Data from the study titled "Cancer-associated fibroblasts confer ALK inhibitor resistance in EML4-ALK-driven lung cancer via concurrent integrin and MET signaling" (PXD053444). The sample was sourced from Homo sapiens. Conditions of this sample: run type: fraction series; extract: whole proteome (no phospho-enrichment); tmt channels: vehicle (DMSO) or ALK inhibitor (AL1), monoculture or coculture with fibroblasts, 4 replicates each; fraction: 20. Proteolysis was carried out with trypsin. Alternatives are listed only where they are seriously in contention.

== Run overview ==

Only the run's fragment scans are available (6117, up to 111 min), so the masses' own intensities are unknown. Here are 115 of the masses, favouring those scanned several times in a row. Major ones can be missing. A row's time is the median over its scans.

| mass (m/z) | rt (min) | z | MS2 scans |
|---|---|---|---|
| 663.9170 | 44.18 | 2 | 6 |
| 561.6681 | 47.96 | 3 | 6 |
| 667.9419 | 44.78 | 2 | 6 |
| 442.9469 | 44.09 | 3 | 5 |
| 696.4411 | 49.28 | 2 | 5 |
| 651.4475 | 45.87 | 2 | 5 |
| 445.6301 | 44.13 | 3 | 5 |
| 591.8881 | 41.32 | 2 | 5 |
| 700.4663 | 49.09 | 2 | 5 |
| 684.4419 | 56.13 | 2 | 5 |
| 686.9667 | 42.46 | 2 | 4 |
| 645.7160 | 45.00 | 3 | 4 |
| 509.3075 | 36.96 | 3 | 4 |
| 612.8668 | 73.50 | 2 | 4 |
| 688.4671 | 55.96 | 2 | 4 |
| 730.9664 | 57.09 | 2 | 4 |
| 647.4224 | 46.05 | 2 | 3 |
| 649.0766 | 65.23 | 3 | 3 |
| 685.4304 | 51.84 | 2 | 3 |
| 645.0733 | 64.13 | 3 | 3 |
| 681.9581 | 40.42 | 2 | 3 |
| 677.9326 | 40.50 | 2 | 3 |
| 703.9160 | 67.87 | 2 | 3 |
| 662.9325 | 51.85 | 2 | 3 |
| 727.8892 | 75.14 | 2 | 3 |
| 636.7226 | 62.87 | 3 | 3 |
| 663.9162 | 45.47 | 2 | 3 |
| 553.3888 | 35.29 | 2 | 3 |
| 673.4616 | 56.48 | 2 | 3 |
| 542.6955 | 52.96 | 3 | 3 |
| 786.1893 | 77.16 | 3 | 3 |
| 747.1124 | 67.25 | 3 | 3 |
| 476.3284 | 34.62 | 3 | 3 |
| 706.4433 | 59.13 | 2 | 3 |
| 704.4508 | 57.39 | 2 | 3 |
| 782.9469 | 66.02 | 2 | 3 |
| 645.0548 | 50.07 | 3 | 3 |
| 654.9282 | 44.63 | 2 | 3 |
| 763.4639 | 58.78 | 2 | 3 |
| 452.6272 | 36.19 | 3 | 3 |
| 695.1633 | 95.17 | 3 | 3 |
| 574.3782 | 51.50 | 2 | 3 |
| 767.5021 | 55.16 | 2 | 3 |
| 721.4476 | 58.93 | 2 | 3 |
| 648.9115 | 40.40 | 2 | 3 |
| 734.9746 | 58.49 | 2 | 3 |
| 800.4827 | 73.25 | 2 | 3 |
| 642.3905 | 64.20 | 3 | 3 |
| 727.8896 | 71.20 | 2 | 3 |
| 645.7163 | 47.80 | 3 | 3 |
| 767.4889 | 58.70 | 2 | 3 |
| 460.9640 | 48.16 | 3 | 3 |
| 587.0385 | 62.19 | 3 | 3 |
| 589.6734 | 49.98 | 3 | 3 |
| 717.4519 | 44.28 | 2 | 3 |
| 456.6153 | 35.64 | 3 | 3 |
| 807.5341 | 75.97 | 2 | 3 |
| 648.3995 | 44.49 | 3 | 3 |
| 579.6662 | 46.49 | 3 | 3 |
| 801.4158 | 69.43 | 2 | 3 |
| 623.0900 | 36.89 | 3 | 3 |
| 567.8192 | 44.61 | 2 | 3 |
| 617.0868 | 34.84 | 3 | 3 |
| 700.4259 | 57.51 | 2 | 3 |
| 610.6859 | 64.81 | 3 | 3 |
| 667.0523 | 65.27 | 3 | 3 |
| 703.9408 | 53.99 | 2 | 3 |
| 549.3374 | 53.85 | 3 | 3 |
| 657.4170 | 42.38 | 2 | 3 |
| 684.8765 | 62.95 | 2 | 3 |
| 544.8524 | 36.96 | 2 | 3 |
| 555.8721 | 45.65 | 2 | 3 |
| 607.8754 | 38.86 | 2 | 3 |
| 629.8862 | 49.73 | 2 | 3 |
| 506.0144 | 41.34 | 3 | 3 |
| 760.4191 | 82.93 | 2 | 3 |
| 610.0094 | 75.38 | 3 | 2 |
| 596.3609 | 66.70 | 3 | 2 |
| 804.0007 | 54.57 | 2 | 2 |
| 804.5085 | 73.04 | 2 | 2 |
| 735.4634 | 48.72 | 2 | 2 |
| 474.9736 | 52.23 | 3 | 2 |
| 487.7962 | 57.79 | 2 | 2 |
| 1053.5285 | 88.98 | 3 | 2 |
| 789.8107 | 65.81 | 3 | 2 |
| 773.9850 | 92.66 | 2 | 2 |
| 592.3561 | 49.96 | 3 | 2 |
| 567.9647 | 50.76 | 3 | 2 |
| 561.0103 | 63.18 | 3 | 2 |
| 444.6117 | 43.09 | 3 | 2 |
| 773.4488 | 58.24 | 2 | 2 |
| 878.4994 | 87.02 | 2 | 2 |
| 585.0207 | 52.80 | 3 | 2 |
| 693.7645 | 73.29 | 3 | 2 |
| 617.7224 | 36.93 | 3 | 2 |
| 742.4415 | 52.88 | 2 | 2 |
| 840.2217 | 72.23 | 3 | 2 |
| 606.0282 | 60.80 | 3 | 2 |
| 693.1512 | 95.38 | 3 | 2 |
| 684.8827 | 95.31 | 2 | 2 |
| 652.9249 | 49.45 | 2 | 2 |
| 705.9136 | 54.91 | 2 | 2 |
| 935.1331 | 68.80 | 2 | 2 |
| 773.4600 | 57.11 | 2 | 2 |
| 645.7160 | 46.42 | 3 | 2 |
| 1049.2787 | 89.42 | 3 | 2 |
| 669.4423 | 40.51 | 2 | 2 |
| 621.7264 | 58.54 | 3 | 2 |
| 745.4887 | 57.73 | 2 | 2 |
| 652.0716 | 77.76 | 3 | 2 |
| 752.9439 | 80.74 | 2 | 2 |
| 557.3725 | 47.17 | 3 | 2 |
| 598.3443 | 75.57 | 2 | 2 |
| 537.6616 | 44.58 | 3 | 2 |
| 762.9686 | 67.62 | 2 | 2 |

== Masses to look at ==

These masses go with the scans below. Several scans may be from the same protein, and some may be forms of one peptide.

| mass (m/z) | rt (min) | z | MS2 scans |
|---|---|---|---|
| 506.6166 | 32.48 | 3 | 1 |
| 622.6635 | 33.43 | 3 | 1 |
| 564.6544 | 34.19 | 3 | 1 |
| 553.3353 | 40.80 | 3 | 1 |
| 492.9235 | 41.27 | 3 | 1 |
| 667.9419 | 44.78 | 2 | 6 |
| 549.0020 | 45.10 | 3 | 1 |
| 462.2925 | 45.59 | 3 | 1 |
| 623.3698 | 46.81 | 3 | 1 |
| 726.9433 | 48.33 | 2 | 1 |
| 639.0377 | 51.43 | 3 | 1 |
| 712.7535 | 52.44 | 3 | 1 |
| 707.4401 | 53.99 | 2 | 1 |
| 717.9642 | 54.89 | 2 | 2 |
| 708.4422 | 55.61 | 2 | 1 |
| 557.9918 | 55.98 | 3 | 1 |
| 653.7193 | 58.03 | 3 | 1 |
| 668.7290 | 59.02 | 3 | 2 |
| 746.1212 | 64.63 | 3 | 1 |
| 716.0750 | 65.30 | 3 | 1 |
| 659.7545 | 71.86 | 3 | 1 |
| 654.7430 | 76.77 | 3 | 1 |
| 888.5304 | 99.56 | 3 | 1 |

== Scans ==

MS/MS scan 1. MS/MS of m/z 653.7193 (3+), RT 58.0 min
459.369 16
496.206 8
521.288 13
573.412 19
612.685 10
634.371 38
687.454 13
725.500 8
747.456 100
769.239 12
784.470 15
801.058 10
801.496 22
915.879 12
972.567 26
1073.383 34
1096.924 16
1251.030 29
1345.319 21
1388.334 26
Peptide: unknown

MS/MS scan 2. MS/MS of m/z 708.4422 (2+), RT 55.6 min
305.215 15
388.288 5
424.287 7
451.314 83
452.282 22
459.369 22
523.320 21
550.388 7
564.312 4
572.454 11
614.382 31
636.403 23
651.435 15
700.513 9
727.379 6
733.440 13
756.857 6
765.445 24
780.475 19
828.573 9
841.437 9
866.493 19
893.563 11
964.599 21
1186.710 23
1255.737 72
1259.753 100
Peptide: [+304.2071]-FAIETVK[+304.2071] (confident, 99%)
From: Poly(A) RNA polymerase, mitochondrial (MTPAP, Q9NVV4)
Fragment annotation: 550.388 = y2+, 651.435 = y3+, 780.475 = y4+, 893.563 = y5+, 964.599 = y6+, 452.282 = b1+, 523.320 = b2+, 636.403 = b3+, 765.445 = b4+, 866.493 = b5+, 424.287 = a1+, 305.215 = intact tag

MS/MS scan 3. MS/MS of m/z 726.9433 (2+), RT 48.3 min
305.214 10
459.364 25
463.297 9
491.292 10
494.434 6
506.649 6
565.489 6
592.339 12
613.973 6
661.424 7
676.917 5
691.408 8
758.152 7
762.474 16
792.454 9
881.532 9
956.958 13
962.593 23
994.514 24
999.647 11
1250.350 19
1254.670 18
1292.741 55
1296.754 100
Peptide: unidentified

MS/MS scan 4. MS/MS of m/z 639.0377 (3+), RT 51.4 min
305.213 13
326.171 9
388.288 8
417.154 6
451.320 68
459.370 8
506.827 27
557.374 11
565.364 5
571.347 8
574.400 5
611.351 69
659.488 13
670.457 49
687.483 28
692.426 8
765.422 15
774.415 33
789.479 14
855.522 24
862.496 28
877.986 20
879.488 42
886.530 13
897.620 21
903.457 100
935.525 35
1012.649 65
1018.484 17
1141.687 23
Peptide: [+304.2071]-RLIPIDEYC[+57.0215]K[+304.2071] (confident, 99%)
From: SH3 and PX domain-containing protein 2B (SH3PXD2B, A1X283)
Fragment annotation: 451.320 = y1+, 611.351 = y2+, 774.415 = y3+, 903.457 = y4+, 1018.484 = y5+, 574.400 = b2+, 687.483 = b3+, 897.620 = b5+, 1012.649 = b6+, 506.827 = b6++, 1141.687 = b7+, 571.347 = b7++, 557.374 = b2-NH3+, 670.457 = b3-NH3+, 659.488 = a3+, 326.171 = internal-PID, 305.213 = intact tag

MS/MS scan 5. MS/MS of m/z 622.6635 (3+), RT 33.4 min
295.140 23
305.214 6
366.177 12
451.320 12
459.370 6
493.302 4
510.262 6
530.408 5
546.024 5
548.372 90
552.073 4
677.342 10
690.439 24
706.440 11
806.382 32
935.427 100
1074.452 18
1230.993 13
Peptide: [+304.2071]-ENEEEPQSAPK[+304.2071] (confident, 99%)
From: Transcription elongation factor A protein-like 1 (TCEAL1, Q15170)
Fragment annotation: 451.320 = y1+, 548.372 = y2+, 706.440 = y4+, 677.342 = b3+, 806.382 = b4+, 935.427 = b5+, 305.214 = intact tag

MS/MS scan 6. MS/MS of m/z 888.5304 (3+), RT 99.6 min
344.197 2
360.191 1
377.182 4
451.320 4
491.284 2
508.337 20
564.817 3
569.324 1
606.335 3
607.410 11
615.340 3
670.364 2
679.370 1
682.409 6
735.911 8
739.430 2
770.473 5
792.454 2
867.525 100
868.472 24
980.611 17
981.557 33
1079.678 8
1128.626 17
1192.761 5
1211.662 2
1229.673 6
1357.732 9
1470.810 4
Peptide: [+304.2071]-TYIGEIFTQILVLPYVGK[+304.2071] as its M+1 isotope (confident, 99%)
From: Serpin B6 (SERPINB6, P35237)
Fragment annotation: 451.320 = y1+, 508.337 = y2+, 607.410 = y3+, 770.473 = y4+, 867.525 = y5+, 980.611 = y6+, 1079.678 = y7+, 1192.761 = y8+, 569.324 = b2+, 682.409 = b3+, 739.430 = b4+, 868.472 = b5+, 981.557 = b6+, 1128.626 = b7+, 1229.673 = b8+, 1357.732 = b9+, 1470.810 = b10+, 1211.662 = b8-H2O+, 360.191 = internal-PYV, 377.182 = internal-FTQ

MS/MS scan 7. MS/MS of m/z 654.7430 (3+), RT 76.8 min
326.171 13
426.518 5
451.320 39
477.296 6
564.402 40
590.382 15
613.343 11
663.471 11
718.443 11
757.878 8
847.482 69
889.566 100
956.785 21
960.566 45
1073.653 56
Peptide: [+304.2071]-ATLQEILPEVLK[+304.2071] (confident, 99%)
From: Myb-binding protein 1A (MYBBP1A, Q9BQG0)
Fragment annotation: 451.320 = y1+, 564.402 = y2+, 663.471 = y3+, 889.566 = y5+, 477.296 = b2+, 590.382 = b3+, 718.443 = b4+, 847.482 = b5+, 960.566 = b6+, 1073.653 = b7+, 326.171 = internal-PEV

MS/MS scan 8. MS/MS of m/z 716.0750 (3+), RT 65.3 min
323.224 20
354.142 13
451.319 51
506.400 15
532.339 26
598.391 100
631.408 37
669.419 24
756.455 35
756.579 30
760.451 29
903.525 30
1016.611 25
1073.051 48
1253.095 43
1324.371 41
Peptide: [+304.2071]-QVVENQQLFSAFK[+304.2071] (confident, 99%)
From: Microtubule cross-linking factor 1 (MTCL1, Q9Y4B5)
Fragment annotation: 451.319 = y1+, 598.391 = y2+, 669.419 = y3+, 756.455 = y4+, 903.525 = y5+, 1016.611 = y6+, 532.339 = b2+, 631.408 = b3+, 760.451 = b4+

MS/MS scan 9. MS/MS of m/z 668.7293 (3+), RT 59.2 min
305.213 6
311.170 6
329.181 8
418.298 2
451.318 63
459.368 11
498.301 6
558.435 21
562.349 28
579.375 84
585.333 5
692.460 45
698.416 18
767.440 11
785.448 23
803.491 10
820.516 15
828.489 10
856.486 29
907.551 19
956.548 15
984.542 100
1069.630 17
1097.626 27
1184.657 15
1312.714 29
Peptide: IRIDSLSAQLSQLQK[+304.2071] (confident, 99%)
From: Prelamin-A/C (LMNA, P02545)
Fragment annotation: 451.318 = y1+, 579.375 = y2+, 692.460 = y3+, 820.516 = y4+, 907.551 = y5+, 498.301 = b4+, 585.333 = b5+, 698.416 = b6+, 785.448 = b7+, 856.486 = b8+, 984.542 = b9+, 1097.626 = b10+, 1184.657 = b11+, 1312.714 = b12+, 562.349 = y2-NH3+, 803.491 = y4-NH3+, 767.440 = b7-H2O+, 828.489 = a8+, 956.548 = a9+, 1069.630 = a10+, 311.170 = internal-QLS-H2O, 329.181 = internal-QLS, 305.213 = intact tag

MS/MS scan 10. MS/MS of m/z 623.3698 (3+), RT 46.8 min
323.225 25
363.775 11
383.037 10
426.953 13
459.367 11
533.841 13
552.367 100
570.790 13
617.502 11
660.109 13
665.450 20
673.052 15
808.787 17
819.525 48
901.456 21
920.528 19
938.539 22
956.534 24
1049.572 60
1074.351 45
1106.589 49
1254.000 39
Peptide: [+304.2071]-RAMSGLEGPLTK[+304.2071] (probable, 90%)
From: RNA-binding protein 27 (RBM27, Q9P2N5)
Fragment annotation: 552.367 = y2+, 665.450 = y3+, 819.525 = y5+, 920.528 = b6+, 1049.572 = b7+, 1106.589 = b8+

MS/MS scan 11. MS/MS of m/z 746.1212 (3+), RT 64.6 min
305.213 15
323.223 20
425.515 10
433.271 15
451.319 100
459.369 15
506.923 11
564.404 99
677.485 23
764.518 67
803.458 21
Peptide: [+304.2071]-QQLERDSVVLSLLK[+304.2071] (probable, 90%)
From: Centromere/kinetochore protein zw10 homolog (ZW10, O43264)
Fragment annotation: 451.319 = y1+, 564.404 = y2+, 677.485 = y3+, 764.518 = y4+, 433.271 = b1+, 803.458 = b4+, 305.213 = intact tag

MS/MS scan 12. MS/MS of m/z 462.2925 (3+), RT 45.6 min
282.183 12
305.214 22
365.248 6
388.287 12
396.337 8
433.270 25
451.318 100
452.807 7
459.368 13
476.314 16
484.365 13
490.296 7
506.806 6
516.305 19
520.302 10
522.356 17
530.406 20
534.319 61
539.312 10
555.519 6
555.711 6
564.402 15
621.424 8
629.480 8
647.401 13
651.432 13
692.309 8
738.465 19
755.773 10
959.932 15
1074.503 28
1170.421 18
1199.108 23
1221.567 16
Peptide: [+304.2071]-QTLSSLK[+304.2071] (confident, 99%)
From: N-acylneuraminate cytidylyltransferase (CMAS, Q8NFW8)
Fragment annotation: 451.318 = y1+, 564.402 = y2+, 651.432 = y3+, 738.465 = y4+, 433.270 = b1+, 534.319 = b2+, 647.401 = b3+, 516.305 = b2-H2O+, 305.214 = intact tag

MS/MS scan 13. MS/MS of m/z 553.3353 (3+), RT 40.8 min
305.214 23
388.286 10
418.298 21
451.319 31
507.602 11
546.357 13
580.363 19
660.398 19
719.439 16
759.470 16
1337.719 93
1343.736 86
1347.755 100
Peptide: [+304.2071]-LQNVYREK[+304.2071] (confident, 99%)
From: NEDD8-activating enzyme E1 regulatory subunit (NAE1, Q13564)
Fragment annotation: 451.319 = y1+, 580.363 = y2+, 418.298 = b1+, 546.357 = b2+, 660.398 = b3+, 759.470 = b4+, 719.439 = y3-NH3+, 305.214 = intact tag

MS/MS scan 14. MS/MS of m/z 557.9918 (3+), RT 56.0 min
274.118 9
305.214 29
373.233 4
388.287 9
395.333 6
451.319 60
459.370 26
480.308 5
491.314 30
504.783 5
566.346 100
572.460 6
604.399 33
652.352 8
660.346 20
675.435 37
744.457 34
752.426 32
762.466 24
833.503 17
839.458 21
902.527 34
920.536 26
Peptide: [+304.2071]-SVLASASWDK[+304.2071] (confident, 99%)
From: Periodic tryptophan protein 2 homolog (PWP2, Q15269)
Fragment annotation: 451.319 = y1+, 566.346 = y2+, 752.426 = y3+, 839.458 = y4+, 491.314 = b2+, 604.399 = b3+, 675.435 = b4+, 762.466 = b5+, 833.503 = b6+, 920.536 = b7+, 744.457 = b5-H2O+, 902.527 = b7-H2O+, 274.118 = internal-SW, 305.214 = intact tag

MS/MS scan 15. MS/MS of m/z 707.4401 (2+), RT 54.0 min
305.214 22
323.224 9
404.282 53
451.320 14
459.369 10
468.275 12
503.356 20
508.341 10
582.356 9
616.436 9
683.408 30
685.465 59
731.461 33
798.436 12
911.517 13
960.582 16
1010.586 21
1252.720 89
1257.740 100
Peptide: [+304.2071]-VVLDTMK[+304.2071] (probable, 90%)
From: KRR1 small subunit processome component homolog (KRR1, Q13601)
Fragment annotation: 451.320 = y1+, 582.356 = y2+, 683.408 = y3+, 798.436 = y4+, 911.517 = y5+, 1010.586 = y6+, 404.282 = b1+, 503.356 = b2+, 616.436 = b3+, 731.461 = b4+, 305.214 = intact tag

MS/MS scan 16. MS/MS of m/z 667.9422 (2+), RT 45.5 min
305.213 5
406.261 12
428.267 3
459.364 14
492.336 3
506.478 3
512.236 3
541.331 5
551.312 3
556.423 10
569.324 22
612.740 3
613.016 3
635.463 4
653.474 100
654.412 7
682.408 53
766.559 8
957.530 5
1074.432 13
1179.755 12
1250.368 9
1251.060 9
Peptide: none found

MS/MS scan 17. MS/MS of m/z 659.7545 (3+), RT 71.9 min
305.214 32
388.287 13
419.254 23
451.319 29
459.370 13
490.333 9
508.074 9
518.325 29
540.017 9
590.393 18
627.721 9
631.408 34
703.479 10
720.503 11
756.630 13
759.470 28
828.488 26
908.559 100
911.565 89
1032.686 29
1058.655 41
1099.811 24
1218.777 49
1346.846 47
Peptide: [+304.2071]-NVIQSVLQAIRK[+304.2071] (confident, 99%)
From: Cytoplasmic FMR1-interacting protein 1 (CYFIP1, Q7L576)
Fragment annotation: 451.319 = y1+, 720.503 = y3+, 1032.686 = y6+, 1218.777 = y8+, 1346.846 = y9+, 419.254 = b1+, 518.325 = b2+, 631.408 = b3+, 759.470 = b4+, 1058.655 = b7+, 590.393 = y2-NH3+, 703.479 = y3-NH3+, 828.488 = b5-H2O+, 490.333 = a2+, 305.214 = intact tag

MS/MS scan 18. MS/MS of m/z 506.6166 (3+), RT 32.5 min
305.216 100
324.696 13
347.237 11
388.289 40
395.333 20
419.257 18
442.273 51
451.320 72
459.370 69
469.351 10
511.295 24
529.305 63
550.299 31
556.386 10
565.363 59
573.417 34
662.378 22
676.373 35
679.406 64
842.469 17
Peptide: [+304.2071]-HSFYNNK[+304.2071] (confident, 99%)
From: Zinc finger CCCH domain-containing protein 7B (ZC3H7B, Q9UGR2)
Fragment annotation: 451.320 = y1+, 565.363 = y2+, 679.406 = y3+, 842.469 = y4+, 442.273 = b1+, 529.305 = b2+, 676.373 = b3+, 662.378 = y3-NH3+, 511.295 = b2-H2O+, 305.216 = intact tag

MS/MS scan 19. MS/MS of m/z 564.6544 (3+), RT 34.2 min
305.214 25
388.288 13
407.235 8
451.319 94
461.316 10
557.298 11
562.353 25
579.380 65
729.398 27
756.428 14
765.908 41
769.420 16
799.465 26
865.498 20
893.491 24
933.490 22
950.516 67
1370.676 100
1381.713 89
Peptide: [+304.2071]-RGGGGGFGYQK[+304.2071] (confident, 99%)
From: ATP-dependent RNA helicase DDX18 (DDX18, Q9NVP1)
Fragment annotation: 451.319 = y1+, 579.380 = y2+, 799.465 = y4+, 461.316 = b1+, 893.491 = b7+, 950.516 = b8+, 557.298 = b9++, 562.353 = y2-NH3+, 729.398 = b6-NH3+, 933.490 = b8-NH3+, 865.498 = a7+, 305.214 = intact tag

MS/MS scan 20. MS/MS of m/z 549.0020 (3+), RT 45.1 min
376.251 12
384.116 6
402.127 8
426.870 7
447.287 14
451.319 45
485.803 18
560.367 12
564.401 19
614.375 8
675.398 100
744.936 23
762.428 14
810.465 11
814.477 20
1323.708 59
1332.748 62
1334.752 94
Peptide: [+304.2071]-AAIDSYRIK[+304.2071] (confident, 98%)
From: Tenascin (TNC, P24821)
Fragment annotation: 451.319 = y1+, 564.401 = y2+, 485.803 = y5++, 376.251 = b1+, 447.287 = b2+, 560.367 = b3+, 675.398 = b4+, 762.428 = b5+

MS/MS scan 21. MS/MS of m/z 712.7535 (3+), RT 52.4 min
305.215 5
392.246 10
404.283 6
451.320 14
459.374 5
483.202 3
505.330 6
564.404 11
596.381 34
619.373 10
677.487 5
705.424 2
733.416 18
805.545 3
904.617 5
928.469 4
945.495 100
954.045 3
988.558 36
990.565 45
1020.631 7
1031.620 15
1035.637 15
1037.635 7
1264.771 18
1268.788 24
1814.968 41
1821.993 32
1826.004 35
Peptide: [+304.2071]-SINNPDMRVQILK[+304.2071] (confident, 99%)
From: ATP-citrate synthase (ACLY, P53396)
Fragment annotation: 451.320 = y1+, 564.404 = y2+, 677.487 = y3+, 805.545 = y4+, 904.617 = y5+, 596.381 = y7++, 392.246 = b1+, 505.330 = b2+, 619.373 = b3+, 733.416 = b4+, 945.495 = b6+, 928.469 = b6-NH3+, 705.424 = a4+, 305.215 = intact tag

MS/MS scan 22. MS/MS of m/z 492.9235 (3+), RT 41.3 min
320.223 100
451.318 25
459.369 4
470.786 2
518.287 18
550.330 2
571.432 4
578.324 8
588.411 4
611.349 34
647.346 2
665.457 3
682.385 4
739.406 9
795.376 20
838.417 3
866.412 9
Peptide: [+304.2071]-SWC[+57.0215]GAC[+57.0215]K[+304.2071] (confident, 99%)
From: Thioredoxin domain-containing protein 12 (TXNDC12, O95881)
Fragment annotation: 451.318 = y1+, 611.349 = y2+, 682.385 = y3+, 739.406 = y4+, 578.324 = b2+, 795.376 = b4+, 866.412 = b5+, 550.330 = a2+, 838.417 = a5+

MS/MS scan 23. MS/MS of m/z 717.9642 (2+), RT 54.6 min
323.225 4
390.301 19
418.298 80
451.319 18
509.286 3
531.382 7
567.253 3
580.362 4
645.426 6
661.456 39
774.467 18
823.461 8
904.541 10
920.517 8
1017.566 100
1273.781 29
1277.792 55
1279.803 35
Peptide: [+304.2071]-ILNEPLK[+304.2071] (confident, 98%)
From: Small ribosomal subunit protein uS2m (MRPS2, Q9Y399)
Fragment annotation: 451.319 = y1+, 661.456 = y3+, 904.541 = y5+, 418.298 = b1+, 531.382 = b2+, 645.426 = b3+, 774.467 = b4+, 390.301 = a1+

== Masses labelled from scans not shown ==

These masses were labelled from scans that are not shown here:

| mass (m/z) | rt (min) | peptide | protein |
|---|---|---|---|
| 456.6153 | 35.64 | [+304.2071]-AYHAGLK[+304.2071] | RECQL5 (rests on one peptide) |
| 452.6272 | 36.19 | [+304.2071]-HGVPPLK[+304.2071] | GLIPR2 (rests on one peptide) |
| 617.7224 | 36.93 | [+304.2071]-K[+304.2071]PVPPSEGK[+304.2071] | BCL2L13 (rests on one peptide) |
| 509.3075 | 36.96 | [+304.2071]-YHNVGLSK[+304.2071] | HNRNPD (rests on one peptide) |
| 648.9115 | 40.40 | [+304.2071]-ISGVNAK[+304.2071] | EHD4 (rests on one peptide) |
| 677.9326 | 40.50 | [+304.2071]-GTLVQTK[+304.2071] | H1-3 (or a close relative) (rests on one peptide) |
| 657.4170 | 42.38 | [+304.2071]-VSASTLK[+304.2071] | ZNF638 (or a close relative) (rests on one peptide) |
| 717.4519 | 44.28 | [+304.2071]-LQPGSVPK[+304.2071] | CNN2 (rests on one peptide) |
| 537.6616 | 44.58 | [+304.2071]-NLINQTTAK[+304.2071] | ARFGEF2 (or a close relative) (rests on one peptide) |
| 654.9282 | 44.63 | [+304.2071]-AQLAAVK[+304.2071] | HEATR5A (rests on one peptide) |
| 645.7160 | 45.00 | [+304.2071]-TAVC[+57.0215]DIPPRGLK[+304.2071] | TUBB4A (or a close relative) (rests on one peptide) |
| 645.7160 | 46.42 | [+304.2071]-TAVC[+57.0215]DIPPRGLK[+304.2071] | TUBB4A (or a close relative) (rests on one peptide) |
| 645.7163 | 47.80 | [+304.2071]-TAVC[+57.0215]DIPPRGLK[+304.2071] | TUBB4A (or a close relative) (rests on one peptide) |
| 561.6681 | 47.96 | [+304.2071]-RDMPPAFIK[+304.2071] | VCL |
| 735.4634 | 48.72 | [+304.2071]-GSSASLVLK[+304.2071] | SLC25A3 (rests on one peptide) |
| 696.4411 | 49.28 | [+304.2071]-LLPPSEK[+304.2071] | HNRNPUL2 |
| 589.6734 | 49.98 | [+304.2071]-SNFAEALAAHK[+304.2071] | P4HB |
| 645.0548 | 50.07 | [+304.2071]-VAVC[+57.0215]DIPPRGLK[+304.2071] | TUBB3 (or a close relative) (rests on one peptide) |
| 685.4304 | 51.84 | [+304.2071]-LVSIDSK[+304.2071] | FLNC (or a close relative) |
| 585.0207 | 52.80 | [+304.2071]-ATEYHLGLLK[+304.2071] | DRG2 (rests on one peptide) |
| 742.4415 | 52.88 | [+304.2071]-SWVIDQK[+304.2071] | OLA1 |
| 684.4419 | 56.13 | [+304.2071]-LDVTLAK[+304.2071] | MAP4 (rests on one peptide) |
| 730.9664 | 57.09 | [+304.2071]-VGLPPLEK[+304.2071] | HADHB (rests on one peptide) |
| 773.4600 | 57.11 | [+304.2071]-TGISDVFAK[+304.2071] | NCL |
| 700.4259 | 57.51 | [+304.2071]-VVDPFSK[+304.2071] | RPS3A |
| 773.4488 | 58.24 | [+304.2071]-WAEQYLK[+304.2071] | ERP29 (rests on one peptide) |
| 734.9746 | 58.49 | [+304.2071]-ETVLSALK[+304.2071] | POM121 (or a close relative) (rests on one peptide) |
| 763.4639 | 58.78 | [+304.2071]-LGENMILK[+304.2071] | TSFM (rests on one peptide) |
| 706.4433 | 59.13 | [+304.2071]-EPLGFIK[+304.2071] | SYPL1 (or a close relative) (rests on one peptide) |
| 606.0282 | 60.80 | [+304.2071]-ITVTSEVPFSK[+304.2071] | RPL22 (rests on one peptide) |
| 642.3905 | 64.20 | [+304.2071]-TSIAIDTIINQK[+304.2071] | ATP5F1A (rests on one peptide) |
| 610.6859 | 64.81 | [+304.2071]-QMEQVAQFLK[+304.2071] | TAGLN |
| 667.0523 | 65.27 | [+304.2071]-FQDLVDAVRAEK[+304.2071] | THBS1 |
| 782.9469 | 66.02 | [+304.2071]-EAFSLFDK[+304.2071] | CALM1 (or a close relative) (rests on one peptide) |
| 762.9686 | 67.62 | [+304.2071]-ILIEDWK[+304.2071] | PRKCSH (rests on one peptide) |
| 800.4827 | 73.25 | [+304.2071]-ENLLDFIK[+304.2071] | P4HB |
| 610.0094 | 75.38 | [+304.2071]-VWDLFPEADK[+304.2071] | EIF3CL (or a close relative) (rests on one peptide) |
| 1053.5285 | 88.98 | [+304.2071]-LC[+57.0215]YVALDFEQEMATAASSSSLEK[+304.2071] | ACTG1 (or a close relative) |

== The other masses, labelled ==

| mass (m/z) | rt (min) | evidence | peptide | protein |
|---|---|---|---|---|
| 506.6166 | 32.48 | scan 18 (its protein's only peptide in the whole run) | [+304.2071]-HSFYNNK[+304.2071] | ZC3H7B (rests on one peptide) |
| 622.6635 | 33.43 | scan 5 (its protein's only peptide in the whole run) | [+304.2071]-ENEEEPQSAPK[+304.2071] | TCEAL1 (rests on one peptide) |
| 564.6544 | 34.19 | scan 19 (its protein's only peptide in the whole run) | [+304.2071]-RGGGGGFGYQK[+304.2071] | DDX18 (rests on one peptide) |
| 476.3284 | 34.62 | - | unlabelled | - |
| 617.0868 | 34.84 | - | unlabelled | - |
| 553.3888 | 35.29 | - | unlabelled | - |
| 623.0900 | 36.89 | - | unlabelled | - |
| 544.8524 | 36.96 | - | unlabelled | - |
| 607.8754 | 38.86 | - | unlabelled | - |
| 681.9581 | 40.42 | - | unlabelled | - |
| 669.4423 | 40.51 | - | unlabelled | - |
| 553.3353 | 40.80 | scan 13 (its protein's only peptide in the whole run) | [+304.2071]-LQNVYREK[+304.2071] | NAE1 (rests on one peptide) |
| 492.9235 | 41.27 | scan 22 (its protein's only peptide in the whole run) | [+304.2071]-SWC[+57.0215]GAC[+57.0215]K[+304.2071] | TXNDC12 (rests on one peptide) |
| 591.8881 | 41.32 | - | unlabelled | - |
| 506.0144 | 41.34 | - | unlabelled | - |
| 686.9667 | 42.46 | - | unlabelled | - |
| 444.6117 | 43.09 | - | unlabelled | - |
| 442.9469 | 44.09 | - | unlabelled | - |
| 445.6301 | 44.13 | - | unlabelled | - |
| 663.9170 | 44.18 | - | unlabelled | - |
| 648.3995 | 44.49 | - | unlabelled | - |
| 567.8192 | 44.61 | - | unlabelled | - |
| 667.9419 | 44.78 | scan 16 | unlabelled | - |
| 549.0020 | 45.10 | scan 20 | [+304.2071]-AAIDSYRIK[+304.2071] | TNC |
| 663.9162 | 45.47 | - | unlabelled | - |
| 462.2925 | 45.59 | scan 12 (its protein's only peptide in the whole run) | [+304.2071]-QTLSSLK[+304.2071] | CMAS (rests on one peptide) |
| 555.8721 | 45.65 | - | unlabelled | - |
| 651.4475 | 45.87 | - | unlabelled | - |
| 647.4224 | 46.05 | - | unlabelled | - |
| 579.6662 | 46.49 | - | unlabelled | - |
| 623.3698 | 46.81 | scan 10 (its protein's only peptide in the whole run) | [+304.2071]-RAMSGLEGPLTK[+304.2071] | RBM27 (rests on one peptide) |
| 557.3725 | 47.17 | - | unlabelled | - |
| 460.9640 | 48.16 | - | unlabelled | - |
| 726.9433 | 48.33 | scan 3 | unlabelled | - |
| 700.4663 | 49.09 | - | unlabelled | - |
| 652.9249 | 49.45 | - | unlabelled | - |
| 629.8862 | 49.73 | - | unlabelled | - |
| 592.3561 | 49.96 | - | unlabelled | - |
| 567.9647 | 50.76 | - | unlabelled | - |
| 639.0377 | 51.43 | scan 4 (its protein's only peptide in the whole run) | [+304.2071]-RLIPIDEYC[+57.0215]K[+304.2071] | SH3PXD2B (rests on one peptide) |
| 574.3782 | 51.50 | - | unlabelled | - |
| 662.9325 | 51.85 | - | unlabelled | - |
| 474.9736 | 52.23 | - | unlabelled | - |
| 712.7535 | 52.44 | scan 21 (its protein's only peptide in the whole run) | [+304.2071]-SINNPDMRVQILK[+304.2071] | ACLY (rests on one peptide) |
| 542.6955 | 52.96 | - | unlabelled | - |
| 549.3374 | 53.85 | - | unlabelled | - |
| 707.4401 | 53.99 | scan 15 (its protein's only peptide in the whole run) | [+304.2071]-VVLDTMK[+304.2071] | KRR1 (rests on one peptide) |
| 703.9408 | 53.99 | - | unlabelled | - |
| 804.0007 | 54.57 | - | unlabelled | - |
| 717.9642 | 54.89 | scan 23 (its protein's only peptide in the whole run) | [+304.2071]-ILNEPLK[+304.2071] | MRPS2 (rests on one peptide) |
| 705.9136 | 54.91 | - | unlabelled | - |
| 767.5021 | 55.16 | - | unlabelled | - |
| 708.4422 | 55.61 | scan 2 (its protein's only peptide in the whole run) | [+304.2071]-FAIETVK[+304.2071] | MTPAP (rests on one peptide) |
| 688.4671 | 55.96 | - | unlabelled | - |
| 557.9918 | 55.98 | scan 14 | [+304.2071]-SVLASASWDK[+304.2071] | PWP2 |
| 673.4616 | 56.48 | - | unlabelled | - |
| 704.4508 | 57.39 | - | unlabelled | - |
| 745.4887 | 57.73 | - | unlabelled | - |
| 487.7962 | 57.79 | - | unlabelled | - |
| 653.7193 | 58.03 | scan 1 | unlabelled | - |
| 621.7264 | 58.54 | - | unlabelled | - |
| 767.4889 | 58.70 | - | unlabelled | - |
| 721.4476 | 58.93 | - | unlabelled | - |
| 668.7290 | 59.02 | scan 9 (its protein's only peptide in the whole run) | IRIDSLSAQLSQLQK[+304.2071] | LMNA (rests on one peptide) |
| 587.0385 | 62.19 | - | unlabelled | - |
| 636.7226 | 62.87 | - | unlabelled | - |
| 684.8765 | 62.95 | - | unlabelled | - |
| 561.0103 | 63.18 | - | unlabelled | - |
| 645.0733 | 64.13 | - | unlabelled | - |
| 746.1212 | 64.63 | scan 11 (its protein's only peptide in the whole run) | [+304.2071]-QQLERDSVVLSLLK[+304.2071] | ZW10 (rests on one peptide) |
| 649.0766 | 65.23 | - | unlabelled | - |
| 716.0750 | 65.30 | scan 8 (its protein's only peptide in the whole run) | [+304.2071]-QVVENQQLFSAFK[+304.2071] | MTCL1 (rests on one peptide) |
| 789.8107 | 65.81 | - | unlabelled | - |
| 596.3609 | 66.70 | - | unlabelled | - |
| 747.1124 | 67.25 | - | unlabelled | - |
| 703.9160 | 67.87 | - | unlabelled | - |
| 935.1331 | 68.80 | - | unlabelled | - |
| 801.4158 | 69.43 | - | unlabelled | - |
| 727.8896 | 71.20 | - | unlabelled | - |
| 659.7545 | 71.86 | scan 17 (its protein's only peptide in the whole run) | [+304.2071]-NVIQSVLQAIRK[+304.2071] | CYFIP1 (rests on one peptide) |
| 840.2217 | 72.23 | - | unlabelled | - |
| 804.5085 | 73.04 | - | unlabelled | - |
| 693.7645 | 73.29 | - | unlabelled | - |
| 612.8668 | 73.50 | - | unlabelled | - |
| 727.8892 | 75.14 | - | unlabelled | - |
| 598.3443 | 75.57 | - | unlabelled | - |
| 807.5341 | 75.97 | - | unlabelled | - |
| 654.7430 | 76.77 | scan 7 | [+304.2071]-ATLQEILPEVLK[+304.2071] | MYBBP1A |
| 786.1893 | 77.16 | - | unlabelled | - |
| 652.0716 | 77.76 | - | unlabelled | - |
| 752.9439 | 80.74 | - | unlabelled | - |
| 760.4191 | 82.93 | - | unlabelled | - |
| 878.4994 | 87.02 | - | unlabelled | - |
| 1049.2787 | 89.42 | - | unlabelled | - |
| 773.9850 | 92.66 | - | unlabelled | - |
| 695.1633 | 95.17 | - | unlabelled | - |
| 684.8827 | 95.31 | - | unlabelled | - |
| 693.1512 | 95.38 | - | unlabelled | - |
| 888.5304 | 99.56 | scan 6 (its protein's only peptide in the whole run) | [+304.2071]-TYIGEIFTQILVLPYVGK[+304.2071] as its M+1 isotope | SERPINB6 (rests on one peptide) |